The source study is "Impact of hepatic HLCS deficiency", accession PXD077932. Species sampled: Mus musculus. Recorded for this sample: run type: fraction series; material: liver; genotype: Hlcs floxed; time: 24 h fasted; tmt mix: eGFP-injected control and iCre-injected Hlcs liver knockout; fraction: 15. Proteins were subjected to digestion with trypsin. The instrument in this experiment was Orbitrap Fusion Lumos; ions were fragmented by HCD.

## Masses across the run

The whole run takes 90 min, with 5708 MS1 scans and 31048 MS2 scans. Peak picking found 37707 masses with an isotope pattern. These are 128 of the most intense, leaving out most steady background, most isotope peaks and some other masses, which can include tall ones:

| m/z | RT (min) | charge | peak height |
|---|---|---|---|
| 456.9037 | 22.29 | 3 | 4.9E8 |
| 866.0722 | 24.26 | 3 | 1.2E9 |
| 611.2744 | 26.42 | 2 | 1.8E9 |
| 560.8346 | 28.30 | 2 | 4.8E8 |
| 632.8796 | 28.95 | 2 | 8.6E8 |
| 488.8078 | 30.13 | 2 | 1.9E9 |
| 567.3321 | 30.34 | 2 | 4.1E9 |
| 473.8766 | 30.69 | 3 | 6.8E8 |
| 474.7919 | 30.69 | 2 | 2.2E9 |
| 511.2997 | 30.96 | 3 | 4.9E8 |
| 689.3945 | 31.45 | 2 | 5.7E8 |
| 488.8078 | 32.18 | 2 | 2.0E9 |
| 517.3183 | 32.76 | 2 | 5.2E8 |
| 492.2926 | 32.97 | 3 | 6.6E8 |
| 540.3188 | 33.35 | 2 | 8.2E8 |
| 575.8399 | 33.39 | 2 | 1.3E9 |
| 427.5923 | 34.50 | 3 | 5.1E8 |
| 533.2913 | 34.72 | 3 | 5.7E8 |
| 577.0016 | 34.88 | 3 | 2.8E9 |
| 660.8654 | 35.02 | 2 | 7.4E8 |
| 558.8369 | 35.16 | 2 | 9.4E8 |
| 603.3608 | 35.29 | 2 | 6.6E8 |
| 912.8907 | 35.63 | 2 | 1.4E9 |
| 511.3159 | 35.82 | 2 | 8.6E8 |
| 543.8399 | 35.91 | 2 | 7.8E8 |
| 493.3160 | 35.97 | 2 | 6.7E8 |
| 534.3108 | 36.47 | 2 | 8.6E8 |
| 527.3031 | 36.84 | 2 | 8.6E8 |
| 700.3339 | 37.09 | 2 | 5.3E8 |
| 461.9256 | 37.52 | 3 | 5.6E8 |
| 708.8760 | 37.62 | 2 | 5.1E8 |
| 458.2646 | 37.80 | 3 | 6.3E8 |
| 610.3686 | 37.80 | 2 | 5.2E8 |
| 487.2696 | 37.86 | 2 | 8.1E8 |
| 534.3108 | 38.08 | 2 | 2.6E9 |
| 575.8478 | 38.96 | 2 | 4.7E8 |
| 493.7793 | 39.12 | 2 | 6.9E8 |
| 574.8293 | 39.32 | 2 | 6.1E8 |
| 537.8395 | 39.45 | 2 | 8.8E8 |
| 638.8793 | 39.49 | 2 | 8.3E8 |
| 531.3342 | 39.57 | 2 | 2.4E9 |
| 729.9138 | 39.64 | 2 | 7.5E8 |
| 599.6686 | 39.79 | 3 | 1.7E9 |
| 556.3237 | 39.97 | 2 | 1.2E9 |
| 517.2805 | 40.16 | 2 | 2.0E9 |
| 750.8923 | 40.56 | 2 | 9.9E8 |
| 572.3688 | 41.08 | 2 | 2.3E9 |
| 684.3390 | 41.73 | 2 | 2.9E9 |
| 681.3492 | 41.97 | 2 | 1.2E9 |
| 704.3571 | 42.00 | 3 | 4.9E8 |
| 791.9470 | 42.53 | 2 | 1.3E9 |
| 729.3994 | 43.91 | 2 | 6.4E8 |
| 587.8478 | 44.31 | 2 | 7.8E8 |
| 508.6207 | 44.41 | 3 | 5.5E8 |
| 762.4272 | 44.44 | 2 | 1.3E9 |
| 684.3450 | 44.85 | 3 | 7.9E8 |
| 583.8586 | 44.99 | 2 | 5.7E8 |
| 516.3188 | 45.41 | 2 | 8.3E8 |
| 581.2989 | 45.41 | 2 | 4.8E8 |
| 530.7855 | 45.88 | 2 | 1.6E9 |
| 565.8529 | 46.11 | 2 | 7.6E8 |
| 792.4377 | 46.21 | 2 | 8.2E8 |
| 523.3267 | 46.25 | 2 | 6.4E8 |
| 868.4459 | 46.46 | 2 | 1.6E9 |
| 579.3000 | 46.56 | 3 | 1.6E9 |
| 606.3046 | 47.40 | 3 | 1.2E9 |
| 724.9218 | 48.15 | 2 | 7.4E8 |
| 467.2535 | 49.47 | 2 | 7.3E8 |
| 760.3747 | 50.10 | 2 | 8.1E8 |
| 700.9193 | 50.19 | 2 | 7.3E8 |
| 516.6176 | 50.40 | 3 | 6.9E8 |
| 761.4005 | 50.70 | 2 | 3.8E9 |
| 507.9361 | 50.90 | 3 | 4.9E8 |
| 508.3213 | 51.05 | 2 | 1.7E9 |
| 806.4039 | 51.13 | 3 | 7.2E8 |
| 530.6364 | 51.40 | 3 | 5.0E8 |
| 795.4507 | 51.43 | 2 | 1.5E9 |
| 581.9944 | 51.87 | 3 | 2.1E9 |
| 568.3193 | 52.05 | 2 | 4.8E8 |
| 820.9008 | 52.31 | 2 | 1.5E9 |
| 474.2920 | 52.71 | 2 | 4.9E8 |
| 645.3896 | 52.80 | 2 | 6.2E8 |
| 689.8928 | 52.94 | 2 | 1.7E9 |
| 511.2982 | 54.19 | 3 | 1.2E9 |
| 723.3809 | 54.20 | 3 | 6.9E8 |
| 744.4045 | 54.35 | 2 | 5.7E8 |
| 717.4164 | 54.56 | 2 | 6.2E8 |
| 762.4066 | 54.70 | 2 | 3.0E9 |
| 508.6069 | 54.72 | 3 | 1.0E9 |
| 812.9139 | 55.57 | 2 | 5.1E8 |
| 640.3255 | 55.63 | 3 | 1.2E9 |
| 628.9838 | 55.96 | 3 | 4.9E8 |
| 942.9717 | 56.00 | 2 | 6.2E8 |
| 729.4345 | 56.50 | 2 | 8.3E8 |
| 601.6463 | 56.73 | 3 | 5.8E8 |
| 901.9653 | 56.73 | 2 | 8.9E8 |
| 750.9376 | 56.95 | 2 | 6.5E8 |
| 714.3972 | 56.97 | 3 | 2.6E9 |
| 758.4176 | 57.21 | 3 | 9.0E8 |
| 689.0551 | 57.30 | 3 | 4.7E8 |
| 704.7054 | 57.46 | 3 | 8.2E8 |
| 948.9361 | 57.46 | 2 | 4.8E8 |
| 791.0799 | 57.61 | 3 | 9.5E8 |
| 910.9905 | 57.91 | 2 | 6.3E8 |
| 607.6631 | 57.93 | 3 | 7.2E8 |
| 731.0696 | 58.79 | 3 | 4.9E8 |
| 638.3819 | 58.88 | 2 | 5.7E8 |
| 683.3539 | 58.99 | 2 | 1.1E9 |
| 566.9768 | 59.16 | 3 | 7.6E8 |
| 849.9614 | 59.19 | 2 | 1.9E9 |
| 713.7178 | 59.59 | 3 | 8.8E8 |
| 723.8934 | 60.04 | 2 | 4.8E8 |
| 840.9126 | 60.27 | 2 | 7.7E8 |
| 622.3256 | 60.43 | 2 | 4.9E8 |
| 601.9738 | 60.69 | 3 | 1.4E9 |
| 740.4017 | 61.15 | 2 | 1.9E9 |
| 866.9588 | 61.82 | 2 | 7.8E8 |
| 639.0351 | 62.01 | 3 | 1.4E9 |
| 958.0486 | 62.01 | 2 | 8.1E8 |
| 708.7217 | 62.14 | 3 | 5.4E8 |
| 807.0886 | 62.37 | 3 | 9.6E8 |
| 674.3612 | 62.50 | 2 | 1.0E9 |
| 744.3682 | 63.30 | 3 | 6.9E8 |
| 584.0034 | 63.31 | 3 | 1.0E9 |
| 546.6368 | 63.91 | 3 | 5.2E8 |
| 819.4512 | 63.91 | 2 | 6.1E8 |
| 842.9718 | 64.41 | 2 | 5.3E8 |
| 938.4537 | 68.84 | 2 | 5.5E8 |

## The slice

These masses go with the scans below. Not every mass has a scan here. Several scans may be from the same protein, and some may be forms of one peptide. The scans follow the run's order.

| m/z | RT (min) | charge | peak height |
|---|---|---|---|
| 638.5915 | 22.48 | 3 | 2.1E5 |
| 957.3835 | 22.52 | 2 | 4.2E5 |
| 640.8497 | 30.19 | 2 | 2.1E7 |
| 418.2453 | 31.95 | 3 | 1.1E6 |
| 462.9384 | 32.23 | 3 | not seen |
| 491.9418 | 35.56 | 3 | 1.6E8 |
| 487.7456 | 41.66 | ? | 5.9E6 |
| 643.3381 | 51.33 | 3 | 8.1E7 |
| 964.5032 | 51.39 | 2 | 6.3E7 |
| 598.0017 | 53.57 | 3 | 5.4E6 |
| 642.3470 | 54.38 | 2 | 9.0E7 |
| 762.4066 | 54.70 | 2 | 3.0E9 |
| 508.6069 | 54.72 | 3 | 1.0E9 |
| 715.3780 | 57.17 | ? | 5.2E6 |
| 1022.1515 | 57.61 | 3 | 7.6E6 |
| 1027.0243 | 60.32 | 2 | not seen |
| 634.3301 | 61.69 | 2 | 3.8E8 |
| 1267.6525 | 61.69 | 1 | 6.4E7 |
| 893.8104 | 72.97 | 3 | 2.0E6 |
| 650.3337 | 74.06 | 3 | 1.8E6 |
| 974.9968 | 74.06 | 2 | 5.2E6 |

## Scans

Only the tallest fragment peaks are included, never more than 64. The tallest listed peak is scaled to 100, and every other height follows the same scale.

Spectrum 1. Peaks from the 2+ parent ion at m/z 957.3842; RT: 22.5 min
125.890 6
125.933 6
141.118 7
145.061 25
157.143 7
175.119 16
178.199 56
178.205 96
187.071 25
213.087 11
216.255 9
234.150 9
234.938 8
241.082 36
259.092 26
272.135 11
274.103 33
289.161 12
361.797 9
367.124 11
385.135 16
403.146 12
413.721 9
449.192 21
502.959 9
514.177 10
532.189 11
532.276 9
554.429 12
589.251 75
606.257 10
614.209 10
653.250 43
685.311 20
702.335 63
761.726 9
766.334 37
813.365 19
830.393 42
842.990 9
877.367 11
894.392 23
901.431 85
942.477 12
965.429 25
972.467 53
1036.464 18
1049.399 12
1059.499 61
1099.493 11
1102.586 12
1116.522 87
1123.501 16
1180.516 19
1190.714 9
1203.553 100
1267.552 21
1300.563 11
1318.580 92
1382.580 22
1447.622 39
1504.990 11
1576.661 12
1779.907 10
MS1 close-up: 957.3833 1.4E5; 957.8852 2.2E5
Candidate: SGEEEDSGSAAQLGM[Oxidation]C[Carbamidomethyl]NR
Estimated confidence: very high, 99%
Protein: Huntingtin (Htt, P42859)
Peak assignments: b2+ 145.061, y1+ 175.119, y2-NH3+ 272.135, b3+ 274.103, y2+ 289.161, b4-H2O+ 385.135, b4+ 403.146, y3+ 449.192, b5-H2O+ 514.177, b5+ 532.189, y5-CH4SO+ 589.251, y5+ 653.250, y6-CH4SO+ 702.335, y6+ 766.334, y7-CH4SO+ 830.393, y7-NH3+ 877.367, y7+ 894.392, y8-CH4SO+ 901.431, y8+ 965.429, y9-CH4SO+ 972.467, y9+ 1036.464, y10-CH4SO+ 1059.499, y11-CH4SO+ 1116.522, y10+ 1123.501, y11+ 1180.516, y12-CH4SO+ 1203.553, y12+ 1267.552, y13-CH4SO+ 1318.580, y13+ 1382.580, y14-CH4SO+ 1447.622, y15-CH4SO+ 1576.661

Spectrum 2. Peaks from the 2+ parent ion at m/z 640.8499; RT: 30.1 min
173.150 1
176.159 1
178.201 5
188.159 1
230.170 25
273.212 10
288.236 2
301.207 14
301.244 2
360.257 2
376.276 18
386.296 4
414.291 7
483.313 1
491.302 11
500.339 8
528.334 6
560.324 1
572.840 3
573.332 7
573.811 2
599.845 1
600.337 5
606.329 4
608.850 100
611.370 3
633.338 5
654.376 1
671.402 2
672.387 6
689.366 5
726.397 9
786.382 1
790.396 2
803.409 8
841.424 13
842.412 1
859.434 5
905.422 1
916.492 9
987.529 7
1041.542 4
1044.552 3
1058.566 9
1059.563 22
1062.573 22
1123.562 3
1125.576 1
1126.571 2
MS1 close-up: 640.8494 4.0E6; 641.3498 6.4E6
Candidate: [TMT6plex]-ALNM[Oxidation]DDK[TMT6plex]
Estimated confidence: very high, 99%
Protein: Deoxyribose-phosphate aldolase (Dera, Q91YP3)
Peak assignments: intact tag 230.170, a1+ 273.212, b1+ 301.207, y1+ 376.276, a2+ 386.296, b2+ 414.291, y2+ 491.302, a3+ 500.339, b3+ 528.334, y3+ 606.329, prec-CH4SO++ 608.850, b4-CH4SO+ 611.370, y4-CH4SO+ 689.366, b5-CH4SO+ 726.397, b5+ 790.396, y5-CH4SO+ 803.409, b6-CH4SO+ 841.424, b6+ 905.422, y6-CH4SO+ 916.492

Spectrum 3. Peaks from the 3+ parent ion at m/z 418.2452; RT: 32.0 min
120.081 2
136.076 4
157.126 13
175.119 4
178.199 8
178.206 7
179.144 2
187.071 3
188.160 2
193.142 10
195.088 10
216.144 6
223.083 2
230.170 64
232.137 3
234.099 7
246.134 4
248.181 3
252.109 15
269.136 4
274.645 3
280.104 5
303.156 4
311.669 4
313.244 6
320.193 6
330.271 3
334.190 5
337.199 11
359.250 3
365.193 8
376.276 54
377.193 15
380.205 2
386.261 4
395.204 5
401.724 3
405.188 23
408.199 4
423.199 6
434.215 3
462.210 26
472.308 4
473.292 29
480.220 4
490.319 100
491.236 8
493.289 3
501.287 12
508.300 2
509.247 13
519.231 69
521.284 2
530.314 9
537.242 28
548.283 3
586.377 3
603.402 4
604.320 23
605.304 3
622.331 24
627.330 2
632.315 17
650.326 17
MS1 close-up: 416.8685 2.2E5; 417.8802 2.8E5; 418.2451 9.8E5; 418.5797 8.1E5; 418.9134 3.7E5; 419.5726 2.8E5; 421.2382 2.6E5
Candidate: EGVHGGLINK[TMT6plex]
Estimated confidence: very high, 99%
Protein: Profilin-1 (Pfn1, P62962)
Peak assignments: b2+ 187.071, int. HG 195.088, intact tag 230.170, int. HGG 252.109, y1-NH3+ 359.250, int. HGGL 365.193, y1+ 376.276, a4+ 395.204, b4-H2O+ 405.188, b4+ 423.199, b5-H2O+ 462.210, y2-H2O+ 472.308, y2-NH3+ 473.292, b5+ 480.220, y2+ 490.319, a6+ 509.247, b6-H2O+ 519.231, b6+ 537.242, y3-NH3+ 586.377, y3+ 603.402, a7+ 622.331, b7-H2O+ 632.315, b7+ 650.326

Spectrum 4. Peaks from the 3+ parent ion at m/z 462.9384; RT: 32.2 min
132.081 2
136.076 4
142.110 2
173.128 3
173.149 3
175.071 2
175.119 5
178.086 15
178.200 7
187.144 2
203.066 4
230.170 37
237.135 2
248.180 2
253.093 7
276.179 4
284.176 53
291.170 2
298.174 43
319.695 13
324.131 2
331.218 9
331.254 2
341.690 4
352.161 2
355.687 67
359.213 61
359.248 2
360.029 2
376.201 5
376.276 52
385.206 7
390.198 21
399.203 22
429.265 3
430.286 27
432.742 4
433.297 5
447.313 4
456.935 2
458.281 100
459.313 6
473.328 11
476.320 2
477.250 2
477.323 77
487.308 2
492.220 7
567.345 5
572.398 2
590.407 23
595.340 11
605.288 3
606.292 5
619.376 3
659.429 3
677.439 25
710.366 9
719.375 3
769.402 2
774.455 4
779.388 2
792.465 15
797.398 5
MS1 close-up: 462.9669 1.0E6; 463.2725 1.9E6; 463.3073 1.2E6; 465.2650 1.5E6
Candidate: [TMT6plex]-EVHDSLTK[TMT6plex]
Estimated confidence: very high, 99%
Protein: Apolipoprotein L 7a (Apol7a, B2RT54)
Peak assignments: int. DS-CO 175.071, int. DS 203.066, intact tag 230.170, int. VH 237.135, int. HD 253.093, b3++ 298.174, a1+ 331.218, int. VHD 352.161, b4++ 355.687, b1+ 359.213, y1-NH3+ 359.248, y1+ 376.276, b5-H2O++ 390.198, b5++ 399.203, a2+ 430.286, prec-H2O+++ 456.935, b2+ 458.281, y2-H2O+ 459.313, y2+ 477.323, a3+ 567.345, y3-H2O+ 572.398, y3+ 590.407, b3+ 595.340, y4-H2O+ 659.429, y4+ 677.439, b4+ 710.366, a5+ 769.402, y5-H2O+ 774.455, b5-H2O+ 779.388, y5+ 792.465, b5+ 797.398

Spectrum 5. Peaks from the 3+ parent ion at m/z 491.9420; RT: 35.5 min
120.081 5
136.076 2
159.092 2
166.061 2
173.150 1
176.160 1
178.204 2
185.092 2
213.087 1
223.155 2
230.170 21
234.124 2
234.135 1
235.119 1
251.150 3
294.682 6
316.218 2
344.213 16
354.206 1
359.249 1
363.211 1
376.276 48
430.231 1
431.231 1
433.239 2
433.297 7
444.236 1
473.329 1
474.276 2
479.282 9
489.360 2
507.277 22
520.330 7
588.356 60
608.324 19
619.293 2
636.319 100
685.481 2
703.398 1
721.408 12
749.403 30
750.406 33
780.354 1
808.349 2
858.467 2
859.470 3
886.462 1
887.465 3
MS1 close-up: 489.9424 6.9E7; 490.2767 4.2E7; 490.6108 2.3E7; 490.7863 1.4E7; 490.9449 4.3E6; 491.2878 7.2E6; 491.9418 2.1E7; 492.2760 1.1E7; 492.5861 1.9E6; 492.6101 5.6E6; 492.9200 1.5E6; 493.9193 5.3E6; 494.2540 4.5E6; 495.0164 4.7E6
Candidate: [TMT6plex]-NYELHPDK[TMT6plex]
Estimated confidence: very high, 99%
Protein: Cathepsin D (Ctsd, P18242)
Peak assignments: imm. Y 136.076, int. PD-CO 185.092, int. PD 213.087, int. LH-CO 223.155, intact tag 230.170, int. HP 235.119, int. LH 251.150, y3++ 294.682, a1+ 316.218, b1+ 344.213, y4-H2O++ 354.206, y1-NH3+ 359.249, y4++ 363.211, y1+ 376.276, y2-NH3+ 474.276, a2+ 479.282, b2+ 507.277, y3+ 588.356, a3+ 608.324, b3-NH3+ 619.293, b3+ 636.319, a4+ 721.408, b4+ 749.403, a5+ 858.467, b5+ 886.462

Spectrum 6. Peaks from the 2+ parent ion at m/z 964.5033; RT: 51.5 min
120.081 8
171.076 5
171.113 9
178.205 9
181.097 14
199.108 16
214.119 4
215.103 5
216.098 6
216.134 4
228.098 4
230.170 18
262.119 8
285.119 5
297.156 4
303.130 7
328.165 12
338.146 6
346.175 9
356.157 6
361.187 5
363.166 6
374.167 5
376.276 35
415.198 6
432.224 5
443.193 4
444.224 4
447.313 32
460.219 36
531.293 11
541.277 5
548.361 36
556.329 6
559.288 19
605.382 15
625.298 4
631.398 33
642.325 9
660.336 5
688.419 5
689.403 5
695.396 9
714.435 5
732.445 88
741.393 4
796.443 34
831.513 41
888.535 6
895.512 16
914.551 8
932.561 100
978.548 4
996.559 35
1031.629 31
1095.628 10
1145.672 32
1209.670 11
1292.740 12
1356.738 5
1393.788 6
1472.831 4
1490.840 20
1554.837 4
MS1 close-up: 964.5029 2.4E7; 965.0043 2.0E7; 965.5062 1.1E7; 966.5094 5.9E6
Candidate: STGGAPTFNVTVTM[Oxidation]TAK[TMT6plex]
Estimated confidence: very high, 99%
Protein: Profilin-1 (Pfn1, P62962)
Peak assignments: imm. F 120.081, b2-H2O+ 171.076, int. TGG 216.098, b3-H2O+ 228.098, intact tag 230.170, b4-H2O+ 285.119, b4+ 303.130, a5+ 346.175, b5-H2O+ 356.157, int. FNV 361.187, int. TFN 363.166, b5+ 374.167, y1+ 376.276, y2+ 447.313, int. PTFN 460.219, y3+ 548.361, int. PTFNV 559.288, y4-CH4SO+ 631.398, int. PTFNVT 660.336, y4+ 695.396, y5-CH4SO+ 732.445, y5+ 796.443, y6-CH4SO+ 831.513, y6+ 895.512, y7-CH4SO+ 932.561, y7-H2O+ 978.548, y7+ 996.559, y8-CH4SO+ 1031.629, y8+ 1095.628, y9-CH4SO+ 1145.672, y9+ 1209.670, y10-CH4SO+ 1292.740, y10+ 1356.738, y11-CH4SO+ 1393.788, y12-CH4SO+ 1490.840, y12+ 1554.837

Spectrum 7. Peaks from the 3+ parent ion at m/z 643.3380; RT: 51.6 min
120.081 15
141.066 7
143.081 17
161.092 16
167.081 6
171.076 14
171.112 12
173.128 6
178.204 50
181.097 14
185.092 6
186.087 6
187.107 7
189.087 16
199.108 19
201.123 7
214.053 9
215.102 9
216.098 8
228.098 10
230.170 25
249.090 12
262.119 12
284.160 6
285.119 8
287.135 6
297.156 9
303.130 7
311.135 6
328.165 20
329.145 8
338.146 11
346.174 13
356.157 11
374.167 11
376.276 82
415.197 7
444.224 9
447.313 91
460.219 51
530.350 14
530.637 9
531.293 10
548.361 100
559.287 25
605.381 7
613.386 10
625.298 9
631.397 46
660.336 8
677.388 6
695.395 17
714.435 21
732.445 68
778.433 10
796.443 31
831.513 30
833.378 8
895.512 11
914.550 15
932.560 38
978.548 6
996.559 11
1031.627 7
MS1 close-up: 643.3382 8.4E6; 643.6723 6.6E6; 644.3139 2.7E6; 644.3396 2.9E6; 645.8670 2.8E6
The same neutral mass as scan 6, in a different charge state and at about the same time. The peaks in common include that scan's b5+, y1+, y2+, y3+, y4+, y5+, y6+ and y7+.
Candidate: STGGAPTFNVTVTM[Oxidation]TAK[TMT6plex]
Estimated confidence: very high, 99%
Protein: Profilin-1 (Pfn1, P62962)
Peak assignments: imm. F 120.081, a2+ 161.092, b2-H2O+ 171.076, int. PT-CO 171.112, int. VT-CO 173.128, int. PT-H2O 181.097, int. GGA 186.087, b2+ 189.087, int. PT 199.108, int. VT 201.123, int. TGG 216.098, b3-H2O+ 228.098, intact tag 230.170, int. TM[Oxidation] 249.090, int. FN 262.119, b4-H2O+ 285.119, int. TGGA 287.135, b4+ 303.130, a5+ 346.174, b5-H2O+ 356.157, b5+ 374.167, y1+ 376.276, y2+ 447.313, int. PTFN 460.219, y3-H2O+ 530.350, y3+ 548.361, int. PTFNV 559.287, y4-CH4SO+ 631.397, int. PTFNVT 660.336, y4-H2O+ 677.388, y4+ 695.395, y5-CH4SO+ 732.445, y5-H2O+ 778.433, y5+ 796.443, y6-CH4SO+ 831.513, b9+ 833.378, y6+ 895.512, y7-CH4SO+ 932.560, y7-H2O+ 978.548, y7+ 996.559, y8-CH4SO+ 1031.627

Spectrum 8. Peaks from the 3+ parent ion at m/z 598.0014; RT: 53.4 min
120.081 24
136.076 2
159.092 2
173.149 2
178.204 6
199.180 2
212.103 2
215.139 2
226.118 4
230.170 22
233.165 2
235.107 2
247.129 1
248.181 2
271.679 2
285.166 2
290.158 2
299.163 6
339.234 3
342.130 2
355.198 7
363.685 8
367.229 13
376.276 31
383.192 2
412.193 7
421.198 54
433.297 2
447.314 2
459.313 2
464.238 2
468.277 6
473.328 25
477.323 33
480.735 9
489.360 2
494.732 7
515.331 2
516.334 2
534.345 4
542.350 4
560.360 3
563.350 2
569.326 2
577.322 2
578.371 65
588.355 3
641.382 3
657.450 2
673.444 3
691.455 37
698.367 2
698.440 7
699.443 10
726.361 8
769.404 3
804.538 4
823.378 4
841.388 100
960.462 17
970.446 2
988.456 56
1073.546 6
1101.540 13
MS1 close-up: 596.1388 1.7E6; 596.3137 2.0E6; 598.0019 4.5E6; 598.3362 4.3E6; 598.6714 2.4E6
Candidate: [TMT6plex]-HTEEDFIITTK[TMT6plex]
Estimated confidence: very high, 99%
Protein: Cholinesterase (Bche, Q03311)
Peak assignments: imm. F 120.081, int. IT 215.139, intact tag 230.170, b3-H2O++ 290.158, b3++ 299.163, a1+ 339.234, b4++ 363.685, b1+ 367.229, y1+ 376.276, b5-H2O++ 412.193, b5++ 421.198, y2-H2O+ 459.313, b2+ 468.277, y2+ 477.323, b6++ 494.732, y3-H2O+ 560.360, a3+ 569.326, y3+ 578.371, y4-H2O+ 673.444, y4+ 691.455, a4+ 698.367, b4+ 726.361, y5+ 804.538, b5-H2O+ 823.378, b5+ 841.388, a6+ 960.462, b6-H2O+ 970.446, b6+ 988.456, a7+ 1073.546, b7+ 1101.540

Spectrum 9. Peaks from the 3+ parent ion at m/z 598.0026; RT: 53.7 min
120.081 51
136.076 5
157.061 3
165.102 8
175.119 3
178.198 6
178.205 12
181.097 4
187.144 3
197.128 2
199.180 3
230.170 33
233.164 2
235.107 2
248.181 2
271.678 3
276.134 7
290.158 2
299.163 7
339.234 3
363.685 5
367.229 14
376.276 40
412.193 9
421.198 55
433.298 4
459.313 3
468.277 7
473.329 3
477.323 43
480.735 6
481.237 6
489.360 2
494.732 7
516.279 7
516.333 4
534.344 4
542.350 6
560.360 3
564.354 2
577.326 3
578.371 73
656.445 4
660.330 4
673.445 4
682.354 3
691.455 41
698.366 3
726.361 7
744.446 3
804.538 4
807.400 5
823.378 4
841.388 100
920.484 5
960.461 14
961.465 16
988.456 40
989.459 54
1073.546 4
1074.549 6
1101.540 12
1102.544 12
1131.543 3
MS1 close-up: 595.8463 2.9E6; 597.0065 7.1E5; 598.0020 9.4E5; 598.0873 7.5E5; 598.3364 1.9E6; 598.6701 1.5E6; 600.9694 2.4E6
Same precursor as scan 8 and at about the same time. Shared peaks include that scan's b6+, b6++, b7+, y1+, y2+, y3+, y4+ and y5+.
Candidate: [TMT6plex]-HTEEDFIITTK[TMT6plex]
Estimated confidence: very high, 99%
Protein: Cholinesterase (Bche, Q03311)
Peak assignments: imm. F 120.081, intact tag 230.170, b3-H2O++ 290.158, b3++ 299.163, a1+ 339.234, b4++ 363.685, b1+ 367.229, y1+ 376.276, b5-H2O++ 412.193, b5++ 421.198, y2-H2O+ 459.313, b2+ 468.277, y2+ 477.323, b6++ 494.732, y3-H2O+ 560.360, y3+ 578.371, y4-H2O+ 673.445, y4+ 691.455, a4+ 698.366, b4+ 726.361, y5+ 804.538, b5-H2O+ 823.378, b5+ 841.388, a6+ 960.461, a6+ isotope 961.465, b6+ 988.456, a7+ 1073.546, b7+ 1101.540, b7+ isotope 1102.544

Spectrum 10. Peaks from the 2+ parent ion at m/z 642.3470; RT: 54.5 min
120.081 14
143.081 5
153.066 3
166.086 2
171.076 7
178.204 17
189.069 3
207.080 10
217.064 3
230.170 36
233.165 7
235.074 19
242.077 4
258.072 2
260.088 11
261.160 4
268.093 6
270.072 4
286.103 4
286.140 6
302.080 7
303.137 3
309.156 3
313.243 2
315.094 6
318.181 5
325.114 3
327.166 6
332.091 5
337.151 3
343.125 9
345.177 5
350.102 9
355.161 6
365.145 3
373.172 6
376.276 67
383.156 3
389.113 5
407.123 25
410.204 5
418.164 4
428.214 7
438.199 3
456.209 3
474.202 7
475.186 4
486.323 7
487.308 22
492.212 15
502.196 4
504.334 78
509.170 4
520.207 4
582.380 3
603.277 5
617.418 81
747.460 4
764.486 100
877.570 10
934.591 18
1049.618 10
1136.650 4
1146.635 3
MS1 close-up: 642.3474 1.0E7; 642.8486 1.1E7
Candidate: M[Oxidation]SDGLFLQK[TMT6plex]
Estimated confidence: very high, 99%
Protein: Isocitrate dehydrogenase [NAD] subunit alpha, mitochondrial (Idh3a, Q9D6R2)
Peak assignments: imm. F 120.081, b2-CH4SO+ 171.076, a2+ 207.080, b2-H2O+ 217.064, intact tag 230.170, int. LF-CO 233.165, b2+ 235.074, int. SDG-H2O 242.077, int. SDG 260.088, int. LF 261.160, b3-CH4SO+ 286.103, int. DGL 286.140, int. GLF 318.181, b3-H2O+ 332.091, b4-CH4SO+ 343.125, b3+ 350.102, int. SDGL 373.172, y1+ 376.276, b4-H2O+ 389.113, b4+ 407.123, b5-CH4SO+ 456.209, y2-H2O+ 486.323, y2-NH3+ 487.308, a5+ 492.212, b5-H2O+ 502.196, y2+ 504.334, b5+ 520.207, b6-CH4SO+ 603.277, y3+ 617.418, y4-NH3+ 747.460, y4+ 764.486, y5+ 877.570, y6+ 934.591, y7+ 1049.618, y8+ 1136.650

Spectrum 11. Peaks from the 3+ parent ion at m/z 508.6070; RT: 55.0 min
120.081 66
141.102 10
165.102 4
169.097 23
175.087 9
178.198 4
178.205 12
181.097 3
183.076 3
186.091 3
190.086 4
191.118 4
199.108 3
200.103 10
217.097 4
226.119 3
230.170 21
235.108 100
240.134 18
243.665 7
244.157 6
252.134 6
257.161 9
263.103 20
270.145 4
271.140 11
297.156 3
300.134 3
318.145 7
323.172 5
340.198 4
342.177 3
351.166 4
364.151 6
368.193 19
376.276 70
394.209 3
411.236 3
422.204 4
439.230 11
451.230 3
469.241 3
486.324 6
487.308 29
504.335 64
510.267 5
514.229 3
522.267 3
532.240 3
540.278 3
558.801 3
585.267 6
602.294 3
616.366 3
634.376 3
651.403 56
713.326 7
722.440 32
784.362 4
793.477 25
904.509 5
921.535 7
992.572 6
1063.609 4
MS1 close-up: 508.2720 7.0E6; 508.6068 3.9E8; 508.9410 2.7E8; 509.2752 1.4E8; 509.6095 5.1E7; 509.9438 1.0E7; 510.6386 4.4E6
Candidate: DFTPAAQAAFQK[TMT6plex]
Estimated confidence: very high, 99%
Protein: Hemoglobin subunit beta-1 (Hbb-b1, P02088) (or a close relative)
Peak assignments: imm. F 120.081, int. PA-CO 141.102, int. PA 169.097, int. TP-H2O 181.097, int. TP 199.108, int. AQ 200.103, intact tag 230.170, a2+ 235.108, int. PAA 240.134, y2-NH3++ 244.157, int. TPA-H2O 252.134, b2+ 263.103, int. TPA 270.145, int. AAQ 271.140, int. AAQA 342.177, b3+ 364.151, int. PAAQ 368.193, y1+ 376.276, int. PAAQA 439.230, y2-H2O+ 486.324, y2-NH3+ 487.308, y2+ 504.335, int. PAAQAA 510.267, b5-H2O+ 514.229, b5+ 532.240, b6-H2O+ 585.267, y3-NH3+ 634.376, y3+ 651.403, b7-H2O+ 713.326, y4+ 722.440, b8-H2O+ 784.362, y5+ 793.477, y6-NH3+ 904.509, y6+ 921.535, y7+ 992.572, y8+ 1063.609

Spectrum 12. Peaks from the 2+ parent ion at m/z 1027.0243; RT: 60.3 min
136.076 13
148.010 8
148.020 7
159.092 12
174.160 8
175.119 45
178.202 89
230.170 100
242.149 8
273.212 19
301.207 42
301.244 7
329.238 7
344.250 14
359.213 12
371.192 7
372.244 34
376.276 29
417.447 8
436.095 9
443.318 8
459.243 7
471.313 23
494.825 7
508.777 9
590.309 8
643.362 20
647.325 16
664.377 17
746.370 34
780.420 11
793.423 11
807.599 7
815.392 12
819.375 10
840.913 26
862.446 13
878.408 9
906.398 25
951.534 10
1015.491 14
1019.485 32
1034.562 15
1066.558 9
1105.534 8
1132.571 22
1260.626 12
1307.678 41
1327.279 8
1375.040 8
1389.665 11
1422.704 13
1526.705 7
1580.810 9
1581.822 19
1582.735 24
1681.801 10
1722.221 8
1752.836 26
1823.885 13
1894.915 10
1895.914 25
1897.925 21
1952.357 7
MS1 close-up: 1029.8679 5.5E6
Candidate: [TMT6plex]-AAVC[Carbamidomethyl]DC[Carbamidomethyl]ILQEQVYVR
Estimated confidence: very high, 99%
Protein: Large ribosomal subunit protein mL65 (Mrps30, Q9D0G0)
Peak assignments: imm. Y 136.076, y1+ 175.119, intact tag 230.170, int. LQ 242.149, a1+ 273.212, b1+ 301.207, a2+ 344.250, int. LQE 371.192, b2+ 372.244, int. C[Carbamidomethyl]DC[Carbamidomethyl] 436.095, a3+ 443.318, b3+ 471.313, y8-H2O++ 508.777, y5+ 664.377, b5+ 746.370, y6+ 793.423, a6+ 878.408, b6+ 906.398, b7+ 1019.485, y8+ 1034.562, b8+ 1132.571, b9+ 1260.626, y10+ 1307.678, b10+ 1389.665, y11+ 1422.704, y12+ 1582.735, y13+ 1681.801, y14+ 1752.836

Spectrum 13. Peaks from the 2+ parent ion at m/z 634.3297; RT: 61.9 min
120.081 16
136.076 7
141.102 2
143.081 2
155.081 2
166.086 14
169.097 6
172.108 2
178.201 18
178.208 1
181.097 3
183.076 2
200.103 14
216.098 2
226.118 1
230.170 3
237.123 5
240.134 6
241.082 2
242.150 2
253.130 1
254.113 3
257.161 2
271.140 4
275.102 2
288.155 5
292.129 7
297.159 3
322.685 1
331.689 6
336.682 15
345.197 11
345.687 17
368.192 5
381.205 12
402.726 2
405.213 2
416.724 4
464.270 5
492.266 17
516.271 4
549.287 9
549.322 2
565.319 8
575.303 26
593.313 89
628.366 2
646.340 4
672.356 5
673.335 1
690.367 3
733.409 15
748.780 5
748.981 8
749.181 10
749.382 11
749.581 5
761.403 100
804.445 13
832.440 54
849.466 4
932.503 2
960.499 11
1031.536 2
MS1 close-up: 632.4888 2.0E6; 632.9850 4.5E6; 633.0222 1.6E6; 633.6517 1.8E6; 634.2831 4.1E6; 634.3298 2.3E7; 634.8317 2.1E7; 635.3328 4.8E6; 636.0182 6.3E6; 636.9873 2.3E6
Candidate: [TMT6plex]-DFTPAAQAAF
Estimated confidence: very high, 99%
Protein: Hemoglobin subunit beta-1 (Hbb-b1, P02088) (or a close relative)
Peak assignments: imm. F 120.081, int. PA-CO 141.102, int. AA 143.081, y1+ 166.086, int. PA 169.097, int. AQ-CO 172.108, int. AQ 200.103, intact tag 230.170, y2+ 237.123, int. PAA 240.134, int. AAQ 271.140, b1+ 345.197, int. PAAQ 368.192, a2+ 464.270, b2+ 492.266, a3+ 565.319, b3-H2O+ 575.303, b3+ 593.313, b4-H2O+ 672.356, b4+ 690.367, a5+ 733.409, b5+ 761.403, a6+ 804.445, b6+ 832.440, a7+ 932.503, b7+ 960.499, b8+ 1031.536

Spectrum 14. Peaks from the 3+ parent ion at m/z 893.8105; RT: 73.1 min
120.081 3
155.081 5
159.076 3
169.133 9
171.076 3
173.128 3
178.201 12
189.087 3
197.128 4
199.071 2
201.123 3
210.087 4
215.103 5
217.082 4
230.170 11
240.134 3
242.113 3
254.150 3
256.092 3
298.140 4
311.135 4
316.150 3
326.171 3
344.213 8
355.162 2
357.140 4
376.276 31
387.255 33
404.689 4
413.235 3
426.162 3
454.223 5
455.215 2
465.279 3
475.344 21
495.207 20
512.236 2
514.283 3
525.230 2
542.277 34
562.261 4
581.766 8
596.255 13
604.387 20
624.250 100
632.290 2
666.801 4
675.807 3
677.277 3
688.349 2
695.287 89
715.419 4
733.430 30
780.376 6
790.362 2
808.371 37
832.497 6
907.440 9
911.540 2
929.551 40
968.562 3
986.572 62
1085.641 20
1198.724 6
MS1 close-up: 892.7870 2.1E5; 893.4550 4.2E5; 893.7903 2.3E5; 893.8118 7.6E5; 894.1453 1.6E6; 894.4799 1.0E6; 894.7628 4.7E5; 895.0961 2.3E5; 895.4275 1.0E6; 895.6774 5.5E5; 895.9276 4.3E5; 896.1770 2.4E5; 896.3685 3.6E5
Candidate: [TMT6plex]-GGC[Trioxidation]EAIVDTGTSLLVGPVEEVK[TMT6plex]
Estimated confidence: high, 90%
Protein: Cathepsin D (Ctsd, P18242)
Peak assignments: int. GP 155.081, int. TG 159.076, int. PV-CO 169.133, int. TS-H2O 171.076, int. SL-CO 173.128, int. TS 189.087, int. PV 197.128, int. DT-H2O 199.071, int. SL 201.123, int. VD 215.103, int. DT 217.082, intact tag 230.170, int. VGP 254.150, int. VDT-H2O 298.140, int. VDT 316.150, int. PVE 326.171, b2+ 344.213, y1+ 376.276, int. PVEE 455.215, y6++ 465.279, y2+ 475.344, b3+ 495.207, a4+ 596.255, y3+ 604.387, b4+ 624.250, b5-H2O+ 677.277, b5+ 695.287, y4-H2O+ 715.419, y4+ 733.430, a6+ 780.376, b6-H2O+ 790.362, b6+ 808.371, y5+ 832.497, b7+ 907.440, y6-H2O+ 911.540, y6+ 929.551, y7-H2O+ 968.562, y7+ 986.572, y8+ 1085.641, y9+ 1198.724

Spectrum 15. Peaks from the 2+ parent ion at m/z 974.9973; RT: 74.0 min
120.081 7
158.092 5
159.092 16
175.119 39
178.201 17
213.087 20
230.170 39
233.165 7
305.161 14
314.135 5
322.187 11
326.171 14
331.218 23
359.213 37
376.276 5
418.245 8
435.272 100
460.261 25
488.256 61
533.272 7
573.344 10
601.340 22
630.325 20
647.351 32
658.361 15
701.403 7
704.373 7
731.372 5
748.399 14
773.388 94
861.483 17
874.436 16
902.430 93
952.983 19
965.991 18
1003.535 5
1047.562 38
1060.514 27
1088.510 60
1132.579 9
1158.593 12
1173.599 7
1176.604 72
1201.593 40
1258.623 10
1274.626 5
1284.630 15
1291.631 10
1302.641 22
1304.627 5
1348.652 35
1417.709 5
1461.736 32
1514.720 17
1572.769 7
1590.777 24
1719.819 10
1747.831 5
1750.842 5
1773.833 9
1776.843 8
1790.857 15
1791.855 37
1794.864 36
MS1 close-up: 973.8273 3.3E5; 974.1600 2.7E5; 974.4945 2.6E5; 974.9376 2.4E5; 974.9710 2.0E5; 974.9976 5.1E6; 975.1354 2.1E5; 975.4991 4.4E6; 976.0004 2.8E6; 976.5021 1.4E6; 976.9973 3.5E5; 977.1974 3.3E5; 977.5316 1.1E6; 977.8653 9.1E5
Candidate: [TMT6plex]-EELGDEWLTPDLFR
Estimated confidence: very high, 99%
Protein: Deoxyribose-phosphate aldolase (Dera, Q91YP3)
Peak assignments: imm. F 120.081, y1-NH3+ 158.092, imm. W 159.092, y1+ 175.119, int. PD 213.087, intact tag 230.170, y2-NH3+ 305.161, int. TPD 314.135, y2+ 322.187, int. PDL 326.171, a1+ 331.218, b1+ 359.213, y3-NH3+ 418.245, y3+ 435.272, a2+ 460.261, b2+ 488.256, y4-NH3+ 533.272, a3+ 573.344, b3+ 601.340, y5-NH3+ 630.325, y5+ 647.351, b4+ 658.361, y12++ 731.372, y6+ 748.399, b5+ 773.388, y7+ 861.483, a6+ 874.436, b6+ 902.430, prec-H2O++ 965.991, y8+ 1047.562, a7+ 1060.514, b7+ 1088.510, y9-H2O+ 1158.593, a8+ 1173.599, y9+ 1176.604, b8+ 1201.593, b9-H2O+ 1284.630, y10+ 1291.631, b9+ 1302.641, y11+ 1348.652, y12+ 1461.736, b11+ 1514.720, y13-H2O+ 1572.769, y13+ 1590.777

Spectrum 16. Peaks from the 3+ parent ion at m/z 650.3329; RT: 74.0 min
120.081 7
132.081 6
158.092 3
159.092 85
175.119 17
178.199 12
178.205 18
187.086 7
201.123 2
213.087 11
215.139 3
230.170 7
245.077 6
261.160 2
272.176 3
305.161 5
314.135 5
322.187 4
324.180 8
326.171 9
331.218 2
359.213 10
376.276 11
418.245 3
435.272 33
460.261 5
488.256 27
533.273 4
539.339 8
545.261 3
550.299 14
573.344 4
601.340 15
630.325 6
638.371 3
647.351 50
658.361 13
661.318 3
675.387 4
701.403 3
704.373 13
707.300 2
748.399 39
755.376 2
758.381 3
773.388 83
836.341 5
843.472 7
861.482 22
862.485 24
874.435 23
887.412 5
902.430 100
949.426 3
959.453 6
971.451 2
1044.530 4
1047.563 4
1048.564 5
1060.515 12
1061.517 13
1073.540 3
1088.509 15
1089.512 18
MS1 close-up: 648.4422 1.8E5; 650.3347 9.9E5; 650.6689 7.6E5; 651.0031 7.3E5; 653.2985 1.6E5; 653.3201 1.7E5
Same neutral mass as scan 15, at another charge and at about the same time. Shared peaks include that scan's b7+, y1+, y2+, y3+, y5+, y6+, y7+ and y8+.
Candidate: [TMT6plex]-EELGDEWLTPDLFR
Estimated confidence: very high, 99%
Protein: Deoxyribose-phosphate aldolase (Dera, Q91YP3)
Peak assignments: imm. F 120.081, y1-NH3+ 158.092, imm. W 159.092, y1+ 175.119, int. PD 213.087, int. LT 215.139, intact tag 230.170, int. DE 245.077, int. LF 261.160, y2-NH3+ 305.161, int. TPD 314.135, y2+ 322.187, y5++ 324.180, int. PDL 326.171, a1+ 331.218, b1+ 359.213, y3-NH3+ 418.245, y3+ 435.272, a2+ 460.261, b2+ 488.256, y4-NH3+ 533.273, y4+ 550.299, a3+ 573.344, b3+ 601.340, y5-NH3+ 630.325, y5+ 647.351, b4+ 658.361, y6+ 748.399, b5-H2O+ 755.376, b5+ 773.388, y7-H2O+ 843.472, y7+ 861.482, y7+ isotope 862.485, a6+ 874.435, b6+ 902.430, y8+ 1047.563, a7+ 1060.515, a7+ isotope 1061.517, b7+ 1088.509, b7+ isotope 1089.512

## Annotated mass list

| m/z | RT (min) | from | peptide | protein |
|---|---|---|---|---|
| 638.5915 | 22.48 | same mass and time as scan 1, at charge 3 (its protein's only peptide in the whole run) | SGEEEDSGSAAQLGM[Oxidation]C[Carbamidomethyl]NR | Htt (rests on one peptide) |
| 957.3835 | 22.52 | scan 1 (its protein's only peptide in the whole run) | SGEEEDSGSAAQLGM[Oxidation]C[Carbamidomethyl]NR | Htt (rests on one peptide) |
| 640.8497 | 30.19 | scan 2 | [TMT6plex]-ALNM[Oxidation]DDK[TMT6plex] | Dera |
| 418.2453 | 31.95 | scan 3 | EGVHGGLINK[TMT6plex] | Pfn1 |
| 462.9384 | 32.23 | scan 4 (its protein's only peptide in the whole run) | [TMT6plex]-EVHDSLTK[TMT6plex] | Apol7a (rests on one peptide) |
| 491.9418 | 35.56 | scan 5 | [TMT6plex]-NYELHPDK[TMT6plex] | Ctsd |
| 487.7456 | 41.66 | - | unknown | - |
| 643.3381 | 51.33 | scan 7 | STGGAPTFNVTVTM[Oxidation]TAK[TMT6plex] | Pfn1 |
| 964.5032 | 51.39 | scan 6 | STGGAPTFNVTVTM[Oxidation]TAK[TMT6plex] | Pfn1 |
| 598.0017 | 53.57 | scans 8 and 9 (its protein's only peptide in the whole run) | [TMT6plex]-HTEEDFIITTK[TMT6plex] | Bche (rests on one peptide) |
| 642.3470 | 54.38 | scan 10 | M[Oxidation]SDGLFLQK[TMT6plex] | Idh3a |
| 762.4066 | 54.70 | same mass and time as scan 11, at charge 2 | DFTPAAQAAFQK[TMT6plex] | Hbb-b1 (or a close relative) |
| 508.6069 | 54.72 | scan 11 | DFTPAAQAAFQK[TMT6plex] | Hbb-b1 (or a close relative) |
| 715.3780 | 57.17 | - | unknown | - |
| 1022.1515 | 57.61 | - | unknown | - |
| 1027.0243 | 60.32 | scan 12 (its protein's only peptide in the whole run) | [TMT6plex]-AAVC[Carbamidomethyl]DC[Carbamidomethyl]ILQEQVYVR | Mrps30 (rests on one peptide) |
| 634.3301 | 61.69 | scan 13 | [TMT6plex]-DFTPAAQAAF | Hbb-b1 (or a close relative) |
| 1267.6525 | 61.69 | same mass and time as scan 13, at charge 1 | [TMT6plex]-DFTPAAQAAF | Hbb-b1 (or a close relative) |
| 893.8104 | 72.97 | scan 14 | [TMT6plex]-GGC[Trioxidation]EAIVDTGTSLLVGPVEEVK[TMT6plex] | Ctsd |
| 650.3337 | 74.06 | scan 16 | [TMT6plex]-EELGDEWLTPDLFR | Dera |
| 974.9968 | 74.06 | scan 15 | [TMT6plex]-EELGDEWLTPDLFR | Dera |

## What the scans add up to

- Scans 2, 15 and 16: 2 peptides of Deoxyribose-phosphate aldolase (Dera, Q91YP3). These scans cover residues 86-92 and 274-287 of its 318 residues.
- Scans 3, 6 and 7: 2 peptides of Profilin-1 (Pfn1, P62962). These scans cover residues 92-108 and 117-126 of its 140 residues.
- Scans 5 and 14: 2 peptides of Cathepsin D (Ctsd, P18242). These scans cover residues 286-307 and 344-351 of its 410 residues.
- Scans 11 and 13: 2 peptides of Hemoglobin subunit beta-1 (Hbb-b1, P02088). These scans cover residues 122-133 of its 147 residues. Each could also come from a close relative.